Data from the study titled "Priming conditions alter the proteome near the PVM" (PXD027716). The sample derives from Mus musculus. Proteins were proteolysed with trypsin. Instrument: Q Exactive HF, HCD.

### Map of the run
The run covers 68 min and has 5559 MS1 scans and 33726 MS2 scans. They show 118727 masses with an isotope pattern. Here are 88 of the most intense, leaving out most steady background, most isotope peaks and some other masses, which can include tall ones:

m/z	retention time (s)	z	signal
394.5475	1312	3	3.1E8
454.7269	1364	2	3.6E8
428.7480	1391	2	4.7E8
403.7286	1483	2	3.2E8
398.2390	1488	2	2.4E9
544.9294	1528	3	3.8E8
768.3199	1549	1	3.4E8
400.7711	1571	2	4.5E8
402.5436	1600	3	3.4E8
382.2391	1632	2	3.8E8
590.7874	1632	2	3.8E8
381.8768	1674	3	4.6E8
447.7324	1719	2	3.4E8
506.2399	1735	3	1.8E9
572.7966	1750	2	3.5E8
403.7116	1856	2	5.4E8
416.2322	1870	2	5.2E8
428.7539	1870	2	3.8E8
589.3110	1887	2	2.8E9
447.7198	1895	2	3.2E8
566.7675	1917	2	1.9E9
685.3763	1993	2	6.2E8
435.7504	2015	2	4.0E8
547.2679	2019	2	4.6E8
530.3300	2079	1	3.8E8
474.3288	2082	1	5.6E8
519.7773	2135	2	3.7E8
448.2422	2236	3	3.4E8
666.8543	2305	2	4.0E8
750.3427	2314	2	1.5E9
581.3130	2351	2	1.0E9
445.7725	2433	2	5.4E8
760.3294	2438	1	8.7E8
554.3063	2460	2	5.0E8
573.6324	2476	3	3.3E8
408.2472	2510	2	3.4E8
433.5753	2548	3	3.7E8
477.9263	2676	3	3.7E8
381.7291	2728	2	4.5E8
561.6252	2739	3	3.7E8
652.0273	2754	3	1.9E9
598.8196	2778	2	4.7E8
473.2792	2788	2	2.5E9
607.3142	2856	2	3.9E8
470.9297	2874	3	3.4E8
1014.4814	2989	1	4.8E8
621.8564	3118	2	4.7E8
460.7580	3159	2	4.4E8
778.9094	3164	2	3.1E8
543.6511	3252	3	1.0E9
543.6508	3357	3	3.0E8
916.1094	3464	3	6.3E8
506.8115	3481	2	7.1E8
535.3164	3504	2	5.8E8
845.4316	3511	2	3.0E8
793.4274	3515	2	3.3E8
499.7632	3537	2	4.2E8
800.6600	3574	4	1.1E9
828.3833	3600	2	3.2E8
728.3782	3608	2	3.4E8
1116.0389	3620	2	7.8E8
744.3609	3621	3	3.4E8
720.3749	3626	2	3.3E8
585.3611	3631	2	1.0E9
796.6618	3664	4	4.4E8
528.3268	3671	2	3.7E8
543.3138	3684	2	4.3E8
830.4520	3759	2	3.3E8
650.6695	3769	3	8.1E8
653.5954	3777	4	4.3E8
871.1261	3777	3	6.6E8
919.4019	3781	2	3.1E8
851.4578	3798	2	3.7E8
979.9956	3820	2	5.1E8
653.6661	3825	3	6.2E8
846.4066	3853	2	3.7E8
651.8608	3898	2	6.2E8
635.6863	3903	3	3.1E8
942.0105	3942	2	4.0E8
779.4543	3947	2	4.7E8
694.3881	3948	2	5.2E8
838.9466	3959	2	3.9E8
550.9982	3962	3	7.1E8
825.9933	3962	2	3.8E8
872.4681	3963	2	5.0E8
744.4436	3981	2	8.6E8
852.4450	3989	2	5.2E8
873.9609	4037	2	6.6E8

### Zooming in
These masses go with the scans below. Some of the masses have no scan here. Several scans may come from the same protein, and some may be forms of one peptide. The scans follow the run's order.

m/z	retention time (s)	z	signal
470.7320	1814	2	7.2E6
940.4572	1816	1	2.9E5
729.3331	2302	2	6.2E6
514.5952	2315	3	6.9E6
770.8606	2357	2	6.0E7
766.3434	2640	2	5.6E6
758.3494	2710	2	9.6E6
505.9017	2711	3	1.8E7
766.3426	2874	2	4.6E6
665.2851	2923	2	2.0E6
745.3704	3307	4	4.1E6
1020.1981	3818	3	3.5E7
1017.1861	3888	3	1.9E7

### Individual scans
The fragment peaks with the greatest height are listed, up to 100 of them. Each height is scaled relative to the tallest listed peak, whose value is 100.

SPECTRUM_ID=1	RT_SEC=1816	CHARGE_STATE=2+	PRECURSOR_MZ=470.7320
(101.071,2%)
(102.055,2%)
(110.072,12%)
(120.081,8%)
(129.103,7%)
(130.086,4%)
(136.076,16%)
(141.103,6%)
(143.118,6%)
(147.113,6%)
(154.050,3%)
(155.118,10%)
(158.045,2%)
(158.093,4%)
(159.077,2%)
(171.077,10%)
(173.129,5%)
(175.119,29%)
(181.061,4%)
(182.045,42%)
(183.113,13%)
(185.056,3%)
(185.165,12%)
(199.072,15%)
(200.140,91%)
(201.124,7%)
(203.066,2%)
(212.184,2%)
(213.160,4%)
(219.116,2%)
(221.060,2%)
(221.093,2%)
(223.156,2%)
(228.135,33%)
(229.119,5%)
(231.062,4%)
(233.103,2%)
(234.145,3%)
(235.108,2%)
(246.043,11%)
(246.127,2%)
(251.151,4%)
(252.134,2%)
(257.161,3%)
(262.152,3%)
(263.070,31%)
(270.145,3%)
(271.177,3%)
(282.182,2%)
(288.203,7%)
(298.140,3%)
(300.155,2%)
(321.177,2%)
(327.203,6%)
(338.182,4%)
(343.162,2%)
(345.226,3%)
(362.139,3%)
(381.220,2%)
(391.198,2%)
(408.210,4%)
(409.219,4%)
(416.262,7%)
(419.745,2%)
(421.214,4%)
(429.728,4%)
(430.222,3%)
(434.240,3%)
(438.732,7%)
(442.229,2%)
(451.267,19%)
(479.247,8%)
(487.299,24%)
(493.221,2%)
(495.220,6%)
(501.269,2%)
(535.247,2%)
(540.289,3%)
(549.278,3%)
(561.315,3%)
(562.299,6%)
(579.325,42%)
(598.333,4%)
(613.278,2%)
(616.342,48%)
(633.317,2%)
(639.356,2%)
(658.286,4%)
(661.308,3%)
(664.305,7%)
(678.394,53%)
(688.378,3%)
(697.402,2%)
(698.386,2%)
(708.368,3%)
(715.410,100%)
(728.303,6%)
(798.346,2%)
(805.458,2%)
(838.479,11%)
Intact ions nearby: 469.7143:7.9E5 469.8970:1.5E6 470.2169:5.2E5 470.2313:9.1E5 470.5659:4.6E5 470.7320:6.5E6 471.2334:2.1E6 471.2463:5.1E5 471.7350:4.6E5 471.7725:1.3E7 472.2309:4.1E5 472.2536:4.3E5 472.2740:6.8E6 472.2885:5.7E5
Annotated peaks:
175.119 → y1 +R
288.203 → y2 +L
451.267 → y3 +Y
579.325 → y4 +Q
678.394 → y5 +V
263.070 → b2 +DM[Oxidation]
362.139 → b3 +V
158.093 → y1-NH3
271.177 → y2-NH3
434.240 → y3-NH3
561.315 → y4-H2O
562.299 → y4-NH3
199.072 → b2-CH4SO
298.140 → b3-CH4SO
438.732 → precursor-CH4SO++
391.198 → internal VQY
101.071 → immonium Q
136.076 → immonium Y
Top hit: DM[Oxidation]VQYLR
Certainty: almost certain

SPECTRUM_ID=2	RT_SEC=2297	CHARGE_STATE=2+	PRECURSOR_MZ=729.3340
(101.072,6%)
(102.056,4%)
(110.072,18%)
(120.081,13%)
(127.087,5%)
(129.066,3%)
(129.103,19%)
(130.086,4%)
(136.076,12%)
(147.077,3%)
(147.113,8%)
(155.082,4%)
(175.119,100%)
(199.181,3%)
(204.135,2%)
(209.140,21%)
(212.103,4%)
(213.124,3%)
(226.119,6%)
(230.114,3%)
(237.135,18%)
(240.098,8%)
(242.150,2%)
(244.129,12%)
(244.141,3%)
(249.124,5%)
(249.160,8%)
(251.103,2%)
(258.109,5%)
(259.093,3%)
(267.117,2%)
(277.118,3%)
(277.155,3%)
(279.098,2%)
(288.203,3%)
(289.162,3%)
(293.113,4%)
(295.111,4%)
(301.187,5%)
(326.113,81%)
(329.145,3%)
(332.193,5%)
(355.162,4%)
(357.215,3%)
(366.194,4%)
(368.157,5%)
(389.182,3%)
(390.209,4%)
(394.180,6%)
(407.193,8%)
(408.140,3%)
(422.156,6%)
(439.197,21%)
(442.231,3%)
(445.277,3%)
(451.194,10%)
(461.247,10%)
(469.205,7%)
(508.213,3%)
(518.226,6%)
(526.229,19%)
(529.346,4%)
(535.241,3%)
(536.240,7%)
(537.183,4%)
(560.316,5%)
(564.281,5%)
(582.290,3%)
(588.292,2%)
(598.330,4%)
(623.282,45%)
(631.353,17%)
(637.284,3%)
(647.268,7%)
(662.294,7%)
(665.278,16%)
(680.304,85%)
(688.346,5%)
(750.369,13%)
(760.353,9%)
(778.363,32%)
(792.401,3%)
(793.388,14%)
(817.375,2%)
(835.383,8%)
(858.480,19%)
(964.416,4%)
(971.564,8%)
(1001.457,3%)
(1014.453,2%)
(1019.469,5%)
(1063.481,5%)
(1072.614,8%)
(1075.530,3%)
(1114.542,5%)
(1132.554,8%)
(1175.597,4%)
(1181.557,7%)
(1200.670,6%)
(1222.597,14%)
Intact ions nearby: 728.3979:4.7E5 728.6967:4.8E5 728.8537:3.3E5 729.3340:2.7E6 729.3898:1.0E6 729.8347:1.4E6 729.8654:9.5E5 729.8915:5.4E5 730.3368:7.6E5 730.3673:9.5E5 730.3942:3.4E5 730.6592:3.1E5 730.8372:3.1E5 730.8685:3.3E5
Annotated peaks:
175.119 → y1 +R
326.113 → y2 +C[Trioxidation]
439.197 → y3 +I
526.229 → y4 +S
623.282 → y5 +P
680.304 → y6 +G
793.388 → y7 +I
244.129 → b2 +KD
407.193 → b3 +Y
536.240 → b4 +E
665.278 → b5 +E
778.363 → b6 +I
835.383 → b7 +G
1019.469 → b9 +PS
1132.554 → b10 +I
662.294 → y6-H2O
226.119 → b2-H2O
389.182 → b3-H2O
518.226 → b4-H2O
647.268 → b5-H2O
760.353 → b6-H2O
817.375 → b7-H2O
1001.457 → b9-H2O
1114.542 → b10-H2O
637.284 → a5
750.369 → a6
127.087 → internal GP-CO
155.082 → internal GP
251.103 → internal DY-CO
259.093 → internal EE
279.098 → internal DY
293.113 → internal YE
408.140 → internal DYE
422.156 → internal YEE
535.241 → internal YEEI
537.183 → internal DYEE
102.056 → immonium E
136.076 → immonium Y
Top hit: KDYEEIGPSIC[Trioxidation]R
Certainty: highly likely

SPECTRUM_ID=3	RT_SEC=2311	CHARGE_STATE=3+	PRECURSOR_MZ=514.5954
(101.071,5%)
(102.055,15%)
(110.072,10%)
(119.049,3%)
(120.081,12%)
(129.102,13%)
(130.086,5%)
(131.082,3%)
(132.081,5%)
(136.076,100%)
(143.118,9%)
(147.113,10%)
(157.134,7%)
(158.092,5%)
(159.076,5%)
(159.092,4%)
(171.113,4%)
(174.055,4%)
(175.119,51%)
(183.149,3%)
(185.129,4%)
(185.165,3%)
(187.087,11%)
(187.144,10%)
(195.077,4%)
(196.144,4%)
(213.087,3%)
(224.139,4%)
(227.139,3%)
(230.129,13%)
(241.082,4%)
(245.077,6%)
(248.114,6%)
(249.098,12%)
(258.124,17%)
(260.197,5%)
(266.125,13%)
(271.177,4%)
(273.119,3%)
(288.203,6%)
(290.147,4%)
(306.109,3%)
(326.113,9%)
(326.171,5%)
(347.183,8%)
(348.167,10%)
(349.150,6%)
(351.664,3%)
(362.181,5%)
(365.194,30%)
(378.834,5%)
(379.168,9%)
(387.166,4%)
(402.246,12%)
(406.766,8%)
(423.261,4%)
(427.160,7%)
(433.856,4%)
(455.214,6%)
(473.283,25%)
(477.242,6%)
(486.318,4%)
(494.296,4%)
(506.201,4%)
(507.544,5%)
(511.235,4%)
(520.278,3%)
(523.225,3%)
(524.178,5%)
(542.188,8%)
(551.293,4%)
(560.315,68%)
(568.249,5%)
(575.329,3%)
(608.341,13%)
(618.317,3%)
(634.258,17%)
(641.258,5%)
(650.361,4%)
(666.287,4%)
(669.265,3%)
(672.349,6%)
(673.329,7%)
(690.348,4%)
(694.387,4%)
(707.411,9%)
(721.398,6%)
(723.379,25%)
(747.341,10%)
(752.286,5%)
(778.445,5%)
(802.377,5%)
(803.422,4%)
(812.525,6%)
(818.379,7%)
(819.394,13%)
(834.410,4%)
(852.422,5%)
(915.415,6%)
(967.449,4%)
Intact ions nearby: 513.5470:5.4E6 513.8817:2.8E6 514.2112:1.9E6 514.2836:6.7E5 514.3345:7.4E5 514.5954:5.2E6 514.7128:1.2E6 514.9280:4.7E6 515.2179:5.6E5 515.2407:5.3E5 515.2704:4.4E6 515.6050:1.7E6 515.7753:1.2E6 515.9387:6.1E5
Annotated peaks:
175.119 → y1 +R
288.203 → y2 +L
402.246 → y3 +N
473.283 → y4 +A
560.315 → y5 +S
723.379 → y6 +Y
852.422 → y7 +E
967.449 → y8 +D
266.125 → b2 +QH
365.194 → b3 +V
575.329 → b5 +PL
819.394 → b7 +DE
158.092 → y1-NH3
271.177 → y2-NH3
834.410 → y7-H2O
248.114 → b2-H2O
249.098 → b2-NH3
347.183 → b3-H2O
348.167 → b3-NH3
672.349 → b6-H2O
673.329 → b6-NH3
802.377 → b7-NH3
101.071 → a1
131.082 → internal SA-CO
159.076 → internal SA
245.077 → internal DE
273.119 → internal SAN
326.171 → internal PLD
455.214 → internal PLDE
102.055 → immonium E
110.072 → immonium H
136.076 → immonium Y
Top hit: QHVPLDEYSANLR
Certainty: almost certain

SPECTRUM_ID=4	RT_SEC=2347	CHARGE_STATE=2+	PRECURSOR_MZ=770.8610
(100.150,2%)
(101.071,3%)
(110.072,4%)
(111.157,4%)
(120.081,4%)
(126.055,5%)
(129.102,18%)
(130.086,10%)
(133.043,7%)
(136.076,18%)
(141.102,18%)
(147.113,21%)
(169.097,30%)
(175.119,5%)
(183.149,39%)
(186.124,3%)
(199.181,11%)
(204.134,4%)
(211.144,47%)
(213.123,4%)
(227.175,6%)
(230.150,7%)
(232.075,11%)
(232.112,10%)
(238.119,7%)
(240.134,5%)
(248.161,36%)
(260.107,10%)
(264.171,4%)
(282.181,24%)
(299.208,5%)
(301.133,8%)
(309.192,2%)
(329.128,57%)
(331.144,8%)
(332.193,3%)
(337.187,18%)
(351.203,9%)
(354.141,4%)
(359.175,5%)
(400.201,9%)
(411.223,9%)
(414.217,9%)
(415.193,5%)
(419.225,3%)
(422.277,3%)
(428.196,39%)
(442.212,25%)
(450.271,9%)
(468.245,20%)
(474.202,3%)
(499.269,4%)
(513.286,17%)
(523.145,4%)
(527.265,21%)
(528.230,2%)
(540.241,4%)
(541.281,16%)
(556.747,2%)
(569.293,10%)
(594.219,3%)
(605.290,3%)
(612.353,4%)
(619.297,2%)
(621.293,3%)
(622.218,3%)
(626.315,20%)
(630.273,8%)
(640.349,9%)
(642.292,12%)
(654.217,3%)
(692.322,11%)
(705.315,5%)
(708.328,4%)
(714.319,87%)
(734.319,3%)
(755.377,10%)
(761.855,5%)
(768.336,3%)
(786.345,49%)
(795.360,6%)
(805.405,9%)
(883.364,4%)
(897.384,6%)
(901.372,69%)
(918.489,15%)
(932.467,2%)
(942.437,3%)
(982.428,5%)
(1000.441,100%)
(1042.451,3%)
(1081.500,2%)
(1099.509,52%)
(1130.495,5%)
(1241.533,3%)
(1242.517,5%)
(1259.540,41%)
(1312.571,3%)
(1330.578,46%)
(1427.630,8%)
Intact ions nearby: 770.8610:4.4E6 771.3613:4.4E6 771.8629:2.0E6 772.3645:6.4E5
Annotated peaks:
147.113 → y1 +K
248.161 → y2 +T
411.223 → y3 +Y
468.245 → y4 +G
569.293 → y5 +T
626.315 → y6 +G
786.345 → y7 +C[Carbamidomethyl]
901.372 → y8 +D
1000.441 → y9 +V
1099.509 → y10 +V
1259.540 → y11 +C[Carbamidomethyl]
630.273 → y11++
1330.578 → y12 +A
1427.630 → y13 +P
714.319 → y13++
211.144 → b2 +LP
282.181 → b3 +A
442.212 → b4 +C[Carbamidomethyl]
541.281 → b5 +V
640.349 → b6 +V
755.377 → b7 +D
1130.495 → b11
129.102 → y1-H2O
130.086 → y1-NH3
230.150 → y2-H2O
768.336 → y7-H2O
883.364 → y8-H2O
982.428 → y9-H2O
1081.500 → y10-H2O
1241.533 → y11-H2O
1242.517 → y11-NH3
1312.571 → y12-H2O
705.315 → y13-H2O++
264.171 → b3-H2O
183.149 → a2
414.217 → a4
513.286 → a5
612.353 → a6
761.855 → precursor-H2O++
141.102 → internal PA-CO
169.097 → internal PA
232.075 → internal AC[Carbamidomethyl]
232.112 → internal C[Carbamidomethyl]V-CO
260.107 → internal C[Carbamidomethyl]V
329.128 → internal PAC[Carbamidomethyl]
331.144 → internal AC[Carbamidomethyl]V
359.175 → internal C[Carbamidomethyl]VV
428.196 → internal PAC[Carbamidomethyl]V
474.202 → internal C[Carbamidomethyl]VVD
527.265 → internal PAC[Carbamidomethyl]VV
642.292 → internal PAC[Carbamidomethyl]VVD
133.043 → immonium C(cam)
136.076 → immonium Y
Top hit: LPAC[Carbamidomethyl]VVDC[Carbamidomethyl]GTGYTK
Certainty: almost certain

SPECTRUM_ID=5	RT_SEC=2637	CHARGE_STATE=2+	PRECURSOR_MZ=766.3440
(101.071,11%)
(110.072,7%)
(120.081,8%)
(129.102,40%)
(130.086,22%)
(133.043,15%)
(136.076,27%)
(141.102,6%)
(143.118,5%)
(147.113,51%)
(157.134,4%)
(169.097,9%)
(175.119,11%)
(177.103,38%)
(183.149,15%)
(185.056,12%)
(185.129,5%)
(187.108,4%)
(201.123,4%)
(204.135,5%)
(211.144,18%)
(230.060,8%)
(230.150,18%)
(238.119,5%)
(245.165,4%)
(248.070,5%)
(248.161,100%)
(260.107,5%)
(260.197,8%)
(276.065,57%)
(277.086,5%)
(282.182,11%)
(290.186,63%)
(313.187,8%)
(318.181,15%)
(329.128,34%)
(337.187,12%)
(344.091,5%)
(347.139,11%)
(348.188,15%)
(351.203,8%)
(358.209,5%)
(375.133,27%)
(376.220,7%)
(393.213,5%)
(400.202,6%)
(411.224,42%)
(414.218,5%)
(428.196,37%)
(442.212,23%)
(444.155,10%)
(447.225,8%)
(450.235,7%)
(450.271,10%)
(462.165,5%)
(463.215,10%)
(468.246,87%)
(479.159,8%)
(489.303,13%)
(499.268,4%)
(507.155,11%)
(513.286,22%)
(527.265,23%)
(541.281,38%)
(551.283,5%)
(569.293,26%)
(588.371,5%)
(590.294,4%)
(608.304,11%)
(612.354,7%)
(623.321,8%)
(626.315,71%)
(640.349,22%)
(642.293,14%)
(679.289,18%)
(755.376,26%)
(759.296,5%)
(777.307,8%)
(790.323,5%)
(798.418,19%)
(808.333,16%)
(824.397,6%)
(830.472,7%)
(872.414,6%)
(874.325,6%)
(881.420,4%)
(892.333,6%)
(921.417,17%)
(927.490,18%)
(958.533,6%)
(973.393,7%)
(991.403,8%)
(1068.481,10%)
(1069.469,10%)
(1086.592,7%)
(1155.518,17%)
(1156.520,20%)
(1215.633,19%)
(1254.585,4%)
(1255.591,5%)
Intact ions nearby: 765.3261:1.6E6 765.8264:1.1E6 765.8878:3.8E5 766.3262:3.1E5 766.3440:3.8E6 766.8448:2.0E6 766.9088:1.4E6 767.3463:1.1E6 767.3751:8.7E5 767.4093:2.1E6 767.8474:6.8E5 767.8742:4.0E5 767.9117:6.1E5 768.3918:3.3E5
Compared with scan 4, this peptide measures about 9.03 Da lighter. Recurring here: scan 4's b6, b7, y1, y2, y3, y4, y5 and y6. Shifted by that mass: scan 4's y7 to 777.307, y8 to 892.333, y9 to 991.403.
Annotated peaks:
147.113 → y1 +K
248.161 → y2 +T
411.224 → y3 +Y
468.246 → y4 +G
569.293 → y5 +T
626.315 → y6 +G
777.307 → y7 +C[Trioxidation]
892.333 → y8 +D
991.403 → y9 +V
211.144 → b2 +LP
282.182 → b3 +A
442.212 → b4 +C[Carbamidomethyl]
541.281 → b5 +V
640.349 → b6 +V
755.376 → b7 +D
129.102 → y1-H2O
130.086 → y1-NH3
230.150 → y2-H2O
393.213 → y3-H2O
450.235 → y4-H2O
551.283 → y5-H2O
608.304 → y6-H2O
759.296 → y7-H2O
874.325 → y8-H2O
973.393 → y9-H2O
183.149 → a2
414.218 → a4
513.286 → a5
612.354 → a6
141.102 → internal PA-CO
169.097 → internal PA
260.107 → internal C[Carbamidomethyl]V
329.128 → internal PAC[Carbamidomethyl]
428.196 → internal PAC[Carbamidomethyl]V
527.265 → internal PAC[Carbamidomethyl]VV
642.293 → internal PAC[Carbamidomethyl]VVD
133.043 → immonium C(cam)
136.076 → immonium Y
Top hit: LPAC[Carbamidomethyl]VVDC[Trioxidation]GTGYTK
Certainty: highly likely

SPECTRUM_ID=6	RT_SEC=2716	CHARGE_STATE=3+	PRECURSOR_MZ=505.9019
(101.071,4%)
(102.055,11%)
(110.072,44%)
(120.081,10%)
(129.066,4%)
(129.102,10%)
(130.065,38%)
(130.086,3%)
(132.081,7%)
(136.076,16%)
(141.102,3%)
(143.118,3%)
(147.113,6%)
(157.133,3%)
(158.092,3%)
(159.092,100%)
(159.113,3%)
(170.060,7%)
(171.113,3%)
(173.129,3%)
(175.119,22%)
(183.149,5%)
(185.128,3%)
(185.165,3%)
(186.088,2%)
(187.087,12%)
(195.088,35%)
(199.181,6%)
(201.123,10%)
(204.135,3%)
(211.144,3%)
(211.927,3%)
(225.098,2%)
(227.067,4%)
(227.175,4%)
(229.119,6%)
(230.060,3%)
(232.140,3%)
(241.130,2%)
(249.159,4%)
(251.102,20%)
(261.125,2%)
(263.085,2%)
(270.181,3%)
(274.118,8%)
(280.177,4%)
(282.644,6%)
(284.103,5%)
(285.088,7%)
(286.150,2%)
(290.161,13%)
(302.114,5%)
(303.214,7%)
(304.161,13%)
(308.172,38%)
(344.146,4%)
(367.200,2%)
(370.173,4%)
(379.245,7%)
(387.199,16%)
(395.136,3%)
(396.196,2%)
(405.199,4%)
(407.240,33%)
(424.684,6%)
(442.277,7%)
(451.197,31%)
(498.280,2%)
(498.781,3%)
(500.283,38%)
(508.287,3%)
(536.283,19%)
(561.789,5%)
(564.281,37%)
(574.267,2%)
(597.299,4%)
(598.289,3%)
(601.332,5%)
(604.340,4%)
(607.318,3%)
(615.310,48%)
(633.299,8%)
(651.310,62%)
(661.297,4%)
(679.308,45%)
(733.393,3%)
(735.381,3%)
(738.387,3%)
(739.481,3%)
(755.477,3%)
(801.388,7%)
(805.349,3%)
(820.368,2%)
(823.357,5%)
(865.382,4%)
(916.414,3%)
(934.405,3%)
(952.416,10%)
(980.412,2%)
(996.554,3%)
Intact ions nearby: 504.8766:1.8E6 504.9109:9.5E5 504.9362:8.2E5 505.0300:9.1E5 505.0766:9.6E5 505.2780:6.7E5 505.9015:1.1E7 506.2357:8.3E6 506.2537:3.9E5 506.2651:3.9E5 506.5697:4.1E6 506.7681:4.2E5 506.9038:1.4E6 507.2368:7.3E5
Annotated peaks:
175.119 → y1 +R
304.161 → y2 +E
451.197 → y3 +M[Oxidation]
564.281 → y4 +L
282.644 → y4++
679.308 → y5 +D
865.382 → y6 +W
980.412 → y7 +D
195.088 → b2 +HG
308.172 → b3 +I
407.240 → b4 +V
536.283 → b5 +E
651.310 → b6 +D
952.416 → b8 +WD
158.092 → y1-NH3
286.150 → y2-H2O
387.199 → y3-CH4SO
500.283 → y4-CH4SO
615.310 → y5-CH4SO
801.388 → y6-CH4SO
424.684 → y6-NH3++
916.414 → y7-CH4SO
290.161 → b3-H2O
633.299 → b6-H2O
934.405 → b8-H2O
280.177 → a3
379.245 → a4
508.287 → a5
143.118 → internal GI-CO
171.113 → internal GI
201.123 → internal VE-CO
229.119 → internal VE
261.125 → internal LM[Oxidation]
270.181 → internal GIV
274.118 → internal DW-CO
302.114 → internal DW
344.146 → internal VED
102.055 → immonium E
110.072 → immonium H
159.092 → immonium W
Top hit: HGIVEDWDLM[Oxidation]ER
Certainty: almost certain

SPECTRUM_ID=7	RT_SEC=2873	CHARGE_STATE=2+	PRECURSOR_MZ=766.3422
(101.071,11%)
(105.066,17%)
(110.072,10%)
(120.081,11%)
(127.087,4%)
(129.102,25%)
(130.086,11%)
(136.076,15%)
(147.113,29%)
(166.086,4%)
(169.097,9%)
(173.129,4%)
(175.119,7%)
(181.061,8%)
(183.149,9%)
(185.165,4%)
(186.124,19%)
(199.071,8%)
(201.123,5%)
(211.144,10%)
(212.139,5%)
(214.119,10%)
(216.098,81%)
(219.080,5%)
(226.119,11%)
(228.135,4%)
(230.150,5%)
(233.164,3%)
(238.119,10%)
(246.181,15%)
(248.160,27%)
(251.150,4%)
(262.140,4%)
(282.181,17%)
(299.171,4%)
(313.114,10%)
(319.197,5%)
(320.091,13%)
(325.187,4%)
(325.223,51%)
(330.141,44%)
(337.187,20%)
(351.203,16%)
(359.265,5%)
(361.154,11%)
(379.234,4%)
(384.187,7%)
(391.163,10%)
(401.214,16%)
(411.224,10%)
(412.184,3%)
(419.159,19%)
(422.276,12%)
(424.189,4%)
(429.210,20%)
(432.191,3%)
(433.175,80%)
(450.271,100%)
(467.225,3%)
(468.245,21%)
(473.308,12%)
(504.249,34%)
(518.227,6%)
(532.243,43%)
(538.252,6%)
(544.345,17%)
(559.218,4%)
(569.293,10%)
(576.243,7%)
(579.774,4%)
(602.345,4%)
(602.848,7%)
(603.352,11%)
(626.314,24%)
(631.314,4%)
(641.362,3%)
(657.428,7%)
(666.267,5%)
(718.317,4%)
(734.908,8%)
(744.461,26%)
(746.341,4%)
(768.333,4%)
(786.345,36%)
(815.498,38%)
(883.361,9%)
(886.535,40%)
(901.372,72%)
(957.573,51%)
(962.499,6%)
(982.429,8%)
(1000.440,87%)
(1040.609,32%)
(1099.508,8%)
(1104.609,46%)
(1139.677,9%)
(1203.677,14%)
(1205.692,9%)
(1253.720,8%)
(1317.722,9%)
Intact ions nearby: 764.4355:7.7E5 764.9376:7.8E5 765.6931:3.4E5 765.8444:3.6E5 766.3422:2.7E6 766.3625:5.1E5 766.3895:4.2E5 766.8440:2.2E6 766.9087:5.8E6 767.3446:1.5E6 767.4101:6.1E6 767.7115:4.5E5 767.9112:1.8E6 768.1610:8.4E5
Same precursor as scan 5, but 4 min later. A modification may sit on another residue here, which would move the fragments between the two sites. Recurring here: that scan's b2, b3, y1, y2, y3, y4, y5 and y6.
Annotated peaks:
147.113 → y1 +K
248.160 → y2 +T
411.224 → y3 +Y
468.245 → y4 +G
569.293 → y5 +T
626.314 → y6 +G
786.345 → y7 +C[Carbamidomethyl]
901.372 → y8 +D
1000.440 → y9 +V
1099.508 → y10 +V
211.144 → b2 +LP
282.181 → b3 +A
433.175 → b4 +C[Trioxidation]
532.243 → b5 +V
631.314 → b6 +V
746.341 → b7 +D
129.102 → y1-H2O
130.086 → y1-NH3
230.150 → y2-H2O
768.333 → y7-H2O
883.361 → y8-H2O
982.429 → y9-H2O
183.149 → a2
504.249 → a5
216.098 → internal GTG
320.091 → internal PAC[Trioxidation]
419.159 → internal PAC[Trioxidation]V
518.227 → internal PAC[Trioxidation]VV
136.076 → immonium Y
Top hit: LPAC[Trioxidation]VVDC[Carbamidomethyl]GTGYTK
Certainty: highly likely

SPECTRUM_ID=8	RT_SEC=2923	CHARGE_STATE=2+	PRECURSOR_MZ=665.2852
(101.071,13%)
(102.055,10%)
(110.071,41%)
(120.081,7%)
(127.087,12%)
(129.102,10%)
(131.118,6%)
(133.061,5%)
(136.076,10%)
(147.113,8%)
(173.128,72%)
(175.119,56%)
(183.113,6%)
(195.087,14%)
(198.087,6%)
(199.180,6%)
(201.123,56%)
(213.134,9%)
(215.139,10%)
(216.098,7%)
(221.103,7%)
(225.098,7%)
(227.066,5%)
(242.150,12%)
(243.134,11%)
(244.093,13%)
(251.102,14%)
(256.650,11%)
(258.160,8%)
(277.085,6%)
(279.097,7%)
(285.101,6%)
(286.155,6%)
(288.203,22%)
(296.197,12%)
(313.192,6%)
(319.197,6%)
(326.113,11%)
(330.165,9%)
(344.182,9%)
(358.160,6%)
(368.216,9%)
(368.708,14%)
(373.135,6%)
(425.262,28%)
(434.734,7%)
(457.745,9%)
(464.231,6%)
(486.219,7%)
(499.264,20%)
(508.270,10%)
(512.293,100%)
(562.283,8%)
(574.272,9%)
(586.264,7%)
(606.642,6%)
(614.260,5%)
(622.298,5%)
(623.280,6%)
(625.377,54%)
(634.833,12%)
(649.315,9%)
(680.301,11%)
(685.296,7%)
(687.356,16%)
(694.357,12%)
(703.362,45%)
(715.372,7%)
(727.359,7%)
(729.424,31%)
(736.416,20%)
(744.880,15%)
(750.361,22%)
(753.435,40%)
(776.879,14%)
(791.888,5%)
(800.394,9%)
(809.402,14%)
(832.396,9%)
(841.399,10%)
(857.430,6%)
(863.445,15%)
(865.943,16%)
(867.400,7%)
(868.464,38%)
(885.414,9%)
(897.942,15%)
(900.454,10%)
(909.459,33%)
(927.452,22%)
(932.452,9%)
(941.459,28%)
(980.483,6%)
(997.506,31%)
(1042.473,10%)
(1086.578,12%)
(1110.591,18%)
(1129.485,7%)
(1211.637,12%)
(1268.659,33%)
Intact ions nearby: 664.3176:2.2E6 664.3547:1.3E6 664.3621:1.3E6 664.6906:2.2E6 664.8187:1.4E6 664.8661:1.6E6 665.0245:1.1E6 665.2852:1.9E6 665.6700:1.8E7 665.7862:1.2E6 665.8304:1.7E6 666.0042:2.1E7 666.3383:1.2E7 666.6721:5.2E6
Annotated peaks:
175.119 → y1 +R
326.113 → y2 +C[Trioxidation]
623.280 → y5 +PSI
680.301 → y6 +G
279.097 → b2 +DY
251.102 → a2
102.055 → immonium E
136.076 → immonium Y
Top hit: DYEEIGPSIC[Trioxidation]R
Certainty: about even

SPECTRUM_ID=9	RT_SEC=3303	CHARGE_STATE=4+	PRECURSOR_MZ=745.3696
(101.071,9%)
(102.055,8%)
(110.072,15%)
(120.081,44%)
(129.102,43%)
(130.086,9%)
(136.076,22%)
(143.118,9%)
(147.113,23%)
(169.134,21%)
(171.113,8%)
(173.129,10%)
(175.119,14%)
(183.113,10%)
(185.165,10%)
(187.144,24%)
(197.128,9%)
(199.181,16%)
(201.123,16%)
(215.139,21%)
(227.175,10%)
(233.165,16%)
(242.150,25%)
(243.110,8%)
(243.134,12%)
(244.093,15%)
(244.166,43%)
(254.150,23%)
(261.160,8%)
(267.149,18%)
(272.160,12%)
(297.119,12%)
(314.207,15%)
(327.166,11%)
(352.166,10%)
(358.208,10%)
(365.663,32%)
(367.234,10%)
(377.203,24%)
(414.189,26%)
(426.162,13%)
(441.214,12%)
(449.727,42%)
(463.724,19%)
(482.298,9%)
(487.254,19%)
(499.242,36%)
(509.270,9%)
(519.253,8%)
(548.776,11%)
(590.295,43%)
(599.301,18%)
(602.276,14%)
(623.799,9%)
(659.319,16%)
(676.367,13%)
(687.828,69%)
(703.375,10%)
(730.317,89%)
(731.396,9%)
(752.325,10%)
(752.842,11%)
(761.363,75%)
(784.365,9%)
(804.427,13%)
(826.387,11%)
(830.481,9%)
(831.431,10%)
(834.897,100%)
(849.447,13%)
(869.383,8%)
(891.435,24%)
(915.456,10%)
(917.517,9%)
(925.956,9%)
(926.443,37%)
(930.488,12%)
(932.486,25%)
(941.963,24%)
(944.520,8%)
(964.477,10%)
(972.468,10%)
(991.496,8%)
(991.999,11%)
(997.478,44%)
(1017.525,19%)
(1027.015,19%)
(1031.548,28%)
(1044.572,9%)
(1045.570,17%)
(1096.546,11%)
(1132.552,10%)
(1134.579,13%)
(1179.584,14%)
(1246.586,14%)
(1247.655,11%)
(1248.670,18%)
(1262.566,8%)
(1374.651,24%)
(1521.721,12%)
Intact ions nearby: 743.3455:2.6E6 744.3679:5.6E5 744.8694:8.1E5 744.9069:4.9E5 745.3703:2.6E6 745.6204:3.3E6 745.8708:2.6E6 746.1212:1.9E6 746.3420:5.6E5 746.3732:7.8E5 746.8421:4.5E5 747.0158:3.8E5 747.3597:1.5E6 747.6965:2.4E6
Annotated peaks:
147.113 → y1 +K
244.166 → y2 +P
358.208 → y3 +N
487.254 → y4 +E
602.276 → y5 +D
930.488 → y8 +SLK
1017.525 → y9 +S
509.270 → y9++
1132.552 → y10 +D
1246.586 → y11 +N
623.799 → y11++
659.319 → y12++ +A
1374.651 → y13 +G
687.828 → y13++
1521.721 → y14 +F
761.363 → y14++
834.897 → y15++ +F
891.435 → y16++ +I
941.963 → y17++ +T
991.496 → y18++ +V
1027.015 → y19++ +A
730.317 → b7
365.663 → b7++
414.189 → b8++ +P
926.443 → b9 +V
463.724 → b9++
997.478 → b10 +A
499.242 → b10++
1096.546 → b11 +V
548.776 → b11++
599.301 → b12++ +T
129.102 → y1-H2O
130.086 → y1-NH3
752.842 → y14-NH3++
826.387 → y15-NH3++
1179.584 → b12-H2O
590.295 → b12-H2O++
915.456 → b18-NH3++
972.468 → b19-H2O++
143.118 → internal VA-CO
169.134 → internal PV-CO
171.113 → internal VA
173.129 → internal VT-CO
183.113 → internal VT-H2O
187.144 → internal TI-CO
197.128 → internal PV
201.123 → internal VT
215.139 → internal TI
233.165 → internal IF-CO
243.110 → internal GAN
244.093 → internal EN
254.150 → internal AVT-H2O
261.160 → internal IF
272.160 → internal AVT
314.207 → internal VTI
352.166 → internal FFG
367.234 → internal PVAV
102.055 → immonium E
120.081 → immonium F
991.999 → y18++ isotope
Top hit: KGPGM[Oxidation]ENPVAVTIFFGANDSSLKDENPK
Certainty: almost certain

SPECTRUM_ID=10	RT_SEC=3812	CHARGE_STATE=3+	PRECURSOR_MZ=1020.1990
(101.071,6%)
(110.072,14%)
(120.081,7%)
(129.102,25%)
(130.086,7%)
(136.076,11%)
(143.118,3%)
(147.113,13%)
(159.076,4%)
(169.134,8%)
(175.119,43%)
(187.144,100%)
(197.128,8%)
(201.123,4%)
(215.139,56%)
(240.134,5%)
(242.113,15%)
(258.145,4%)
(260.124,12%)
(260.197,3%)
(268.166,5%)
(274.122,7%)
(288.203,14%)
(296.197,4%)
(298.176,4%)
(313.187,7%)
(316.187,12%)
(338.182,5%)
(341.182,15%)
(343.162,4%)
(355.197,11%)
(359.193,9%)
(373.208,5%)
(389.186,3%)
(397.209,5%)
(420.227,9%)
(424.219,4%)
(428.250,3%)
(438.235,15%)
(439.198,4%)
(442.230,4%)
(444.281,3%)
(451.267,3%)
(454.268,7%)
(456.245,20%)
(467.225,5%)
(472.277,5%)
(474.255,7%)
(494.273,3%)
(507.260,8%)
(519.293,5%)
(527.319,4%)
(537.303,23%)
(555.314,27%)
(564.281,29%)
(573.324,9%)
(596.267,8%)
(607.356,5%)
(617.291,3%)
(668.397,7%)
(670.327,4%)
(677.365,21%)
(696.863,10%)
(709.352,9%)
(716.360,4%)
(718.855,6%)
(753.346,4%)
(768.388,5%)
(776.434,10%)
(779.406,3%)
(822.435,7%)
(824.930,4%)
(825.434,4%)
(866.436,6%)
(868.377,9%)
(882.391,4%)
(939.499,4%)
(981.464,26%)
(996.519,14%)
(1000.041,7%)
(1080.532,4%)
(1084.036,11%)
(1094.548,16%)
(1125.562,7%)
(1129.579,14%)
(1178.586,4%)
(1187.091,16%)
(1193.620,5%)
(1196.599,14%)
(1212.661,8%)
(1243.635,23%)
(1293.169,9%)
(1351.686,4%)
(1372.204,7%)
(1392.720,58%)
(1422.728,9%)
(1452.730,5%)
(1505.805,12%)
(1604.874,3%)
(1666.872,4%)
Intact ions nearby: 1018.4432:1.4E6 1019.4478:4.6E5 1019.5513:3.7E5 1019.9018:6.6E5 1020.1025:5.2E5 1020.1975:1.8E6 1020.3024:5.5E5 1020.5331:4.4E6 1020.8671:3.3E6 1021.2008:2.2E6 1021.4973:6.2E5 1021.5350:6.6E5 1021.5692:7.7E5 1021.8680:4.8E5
Annotated peaks:
147.113 → y1 +K
260.197 → y2 +I
420.227 → y3 +C[Carbamidomethyl]
507.260 → y4 +S
564.281 → y5 +G
677.365 → y6 +I
776.434 → y7 +V
939.499 → y8 +Y
996.519 → y9 +G
1125.562 → y10 +E
1196.599 → y11 +A
1392.720 → y13 +PV
696.863 → y13++
1505.805 → y14 +I
1604.874 → y15 +V
1000.041 → y19++
1129.579 → y22++ +SGD
1187.091 → y23++ +D
1243.635 → y24++ +I
1293.169 → y25++ +V
1372.204 → y27++ +GT
1422.728 → y28++ +T
215.139 → b2 +TL
316.187 → b3 +T
373.208 → b4 +G
474.255 → b5 +T
573.324 → b6 +V
1666.872 → b17
129.102 → y1-H2O
130.086 → y1-NH3
1178.586 → y11-H2O
197.128 → b2-H2O
298.176 → b3-H2O
355.197 → b4-H2O
456.245 → b5-H2O
555.314 → b6-H2O
668.397 → b7-H2O
718.855 → b15-H2O++
768.388 → b16-H2O++
824.930 → b17-H2O++
187.144 → a2
159.076 → internal TG
201.123 → internal TV
240.134 → internal GTV-H2O
242.113 → internal TGT-H2O
258.145 → internal GTV
260.124 → internal TGT
268.166 → internal PVA
274.122 → internal C[Carbamidomethyl]I
338.182 → internal VTH
359.193 → internal TGTV
397.209 → internal PVAE
451.267 → internal THVI
617.291 → internal PVAEGY
110.072 → immonium H
136.076 → immonium Y
825.434 → b17-H2O++ isotope
Top hit: TLTGTVIDSGDGVTHVIPVAEGYVIGSC[Carbamidomethyl]IK
Certainty: almost certain

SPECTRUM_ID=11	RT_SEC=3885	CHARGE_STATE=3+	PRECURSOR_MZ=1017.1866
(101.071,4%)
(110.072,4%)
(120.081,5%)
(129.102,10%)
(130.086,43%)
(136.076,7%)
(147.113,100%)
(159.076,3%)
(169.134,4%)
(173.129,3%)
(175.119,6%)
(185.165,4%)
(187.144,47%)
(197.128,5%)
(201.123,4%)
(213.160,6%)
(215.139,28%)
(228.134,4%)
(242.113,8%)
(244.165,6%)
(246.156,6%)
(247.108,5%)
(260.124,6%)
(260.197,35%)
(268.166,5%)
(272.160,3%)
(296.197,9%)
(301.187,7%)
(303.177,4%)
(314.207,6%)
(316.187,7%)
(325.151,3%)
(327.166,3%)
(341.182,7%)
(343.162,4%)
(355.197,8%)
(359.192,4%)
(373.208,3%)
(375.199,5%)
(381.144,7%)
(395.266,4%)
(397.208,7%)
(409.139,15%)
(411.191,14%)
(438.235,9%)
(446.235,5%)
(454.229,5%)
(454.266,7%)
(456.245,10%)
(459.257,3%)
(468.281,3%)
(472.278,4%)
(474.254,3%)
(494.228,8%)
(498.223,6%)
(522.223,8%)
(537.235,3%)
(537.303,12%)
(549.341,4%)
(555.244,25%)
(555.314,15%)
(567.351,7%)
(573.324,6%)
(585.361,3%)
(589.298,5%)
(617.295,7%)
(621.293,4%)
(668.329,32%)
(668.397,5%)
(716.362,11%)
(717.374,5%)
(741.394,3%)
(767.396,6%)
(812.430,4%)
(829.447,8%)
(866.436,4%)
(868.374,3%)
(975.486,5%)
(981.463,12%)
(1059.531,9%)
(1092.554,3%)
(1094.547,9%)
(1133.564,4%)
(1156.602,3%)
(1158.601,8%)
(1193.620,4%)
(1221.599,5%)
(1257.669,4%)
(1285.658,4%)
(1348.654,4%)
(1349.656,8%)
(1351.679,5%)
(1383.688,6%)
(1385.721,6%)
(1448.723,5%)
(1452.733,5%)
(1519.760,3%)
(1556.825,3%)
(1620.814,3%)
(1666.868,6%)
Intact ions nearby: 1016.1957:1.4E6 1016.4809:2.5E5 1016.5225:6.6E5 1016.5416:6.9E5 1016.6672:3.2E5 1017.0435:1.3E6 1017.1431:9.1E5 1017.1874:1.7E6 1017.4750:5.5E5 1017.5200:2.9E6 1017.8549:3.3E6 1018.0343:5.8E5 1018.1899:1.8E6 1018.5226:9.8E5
Annotated peaks:
147.113 → y1 +K
260.197 → y2 +I
411.191 → y3 +C[Trioxidation]
498.223 → y4 +S
555.244 → y5 +G
668.329 → y6 +I
767.396 → y7 +V
1383.688 → y13
215.139 → b2 +TL
316.187 → b3 +T
373.208 → b4 +G
474.254 → b5 +T
573.324 → b6 +V
1666.868 → b17
129.102 → y1-H2O
130.086 → y1-NH3
537.235 → y5-H2O
375.199 → y7-H2O++
197.128 → b2-H2O
355.197 → b4-H2O
456.245 → b5-H2O
555.314 → b6-H2O
668.397 → b7-H2O
187.144 → a2
159.076 → internal TG
173.129 → internal TV-CO
185.165 → internal VI-CO
201.123 → internal TV
213.160 → internal VI
242.113 → internal TGT-H2O
260.124 → internal TGT
268.166 → internal PVA
272.160 → internal LTG
296.197 → internal TVI-H2O
314.207 → internal TVI
359.192 → internal TGTV
397.208 → internal PVAE
409.139 → internal IGSC[Trioxidation]
454.229 → internal PVAEG
617.295 → internal PVAEGY
110.072 → immonium H
136.076 → immonium Y
Top hit: TLTGTVIDSGDGVTHVIPVAEGYVIGSC[Trioxidation]IK
Certainty: less likely

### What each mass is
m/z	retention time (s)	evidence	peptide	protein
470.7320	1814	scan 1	DM[Oxidation]VQYLR	Iah1
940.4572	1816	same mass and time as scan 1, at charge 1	DM[Oxidation]VQYLR	Iah1
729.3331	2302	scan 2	KDYEEIGPSIC[Trioxidation]R	Actr3
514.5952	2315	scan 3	QHVPLDEYSANLR	Iah1
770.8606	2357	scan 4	LPAC[Carbamidomethyl]VVDC[Carbamidomethyl]GTGYTK	Actr3
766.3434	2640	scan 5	LPAC[Carbamidomethyl]VVDC[Trioxidation]GTGYTK	Actr3
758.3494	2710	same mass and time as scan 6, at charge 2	HGIVEDWDLM[Oxidation]ER	Actr3 (or a close relative)
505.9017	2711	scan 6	HGIVEDWDLM[Oxidation]ER	Actr3 (or a close relative)
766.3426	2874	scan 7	LPAC[Trioxidation]VVDC[Carbamidomethyl]GTGYTK	Actr3
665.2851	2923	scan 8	DYEEIGPSIC[Trioxidation]R (only a guess)	Actr3, if the peptide is right
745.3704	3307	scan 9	KGPGM[Oxidation]ENPVAVTIFFGANDSSLKDENPK	Iah1
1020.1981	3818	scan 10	TLTGTVIDSGDGVTHVIPVAEGYVIGSC[Carbamidomethyl]IK	Actr3
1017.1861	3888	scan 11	TLTGTVIDSGDGVTHVIPVAEGYVIGSC[Trioxidation]IK (only a guess)	Actr3, if the peptide is right

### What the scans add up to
- Scans 1, 3 and 9: 3 peptides of Isoamyl acetate-hydrolyzing esterase 1 homolog (Iah1, Q9DB29). These scans cover residues 72-119 of its 249 residues.
- Scans 2, 4, 5, 6, 7 and 10: 4 peptides of Actin-related protein 3 (Actr3, Q99JY9). These scans cover residues 5-18, 80-91, 162-191 and 398-409 of its 418 residues. 1 of the peptides could also come from a close relative. Scans 8 and 11 may belong here too.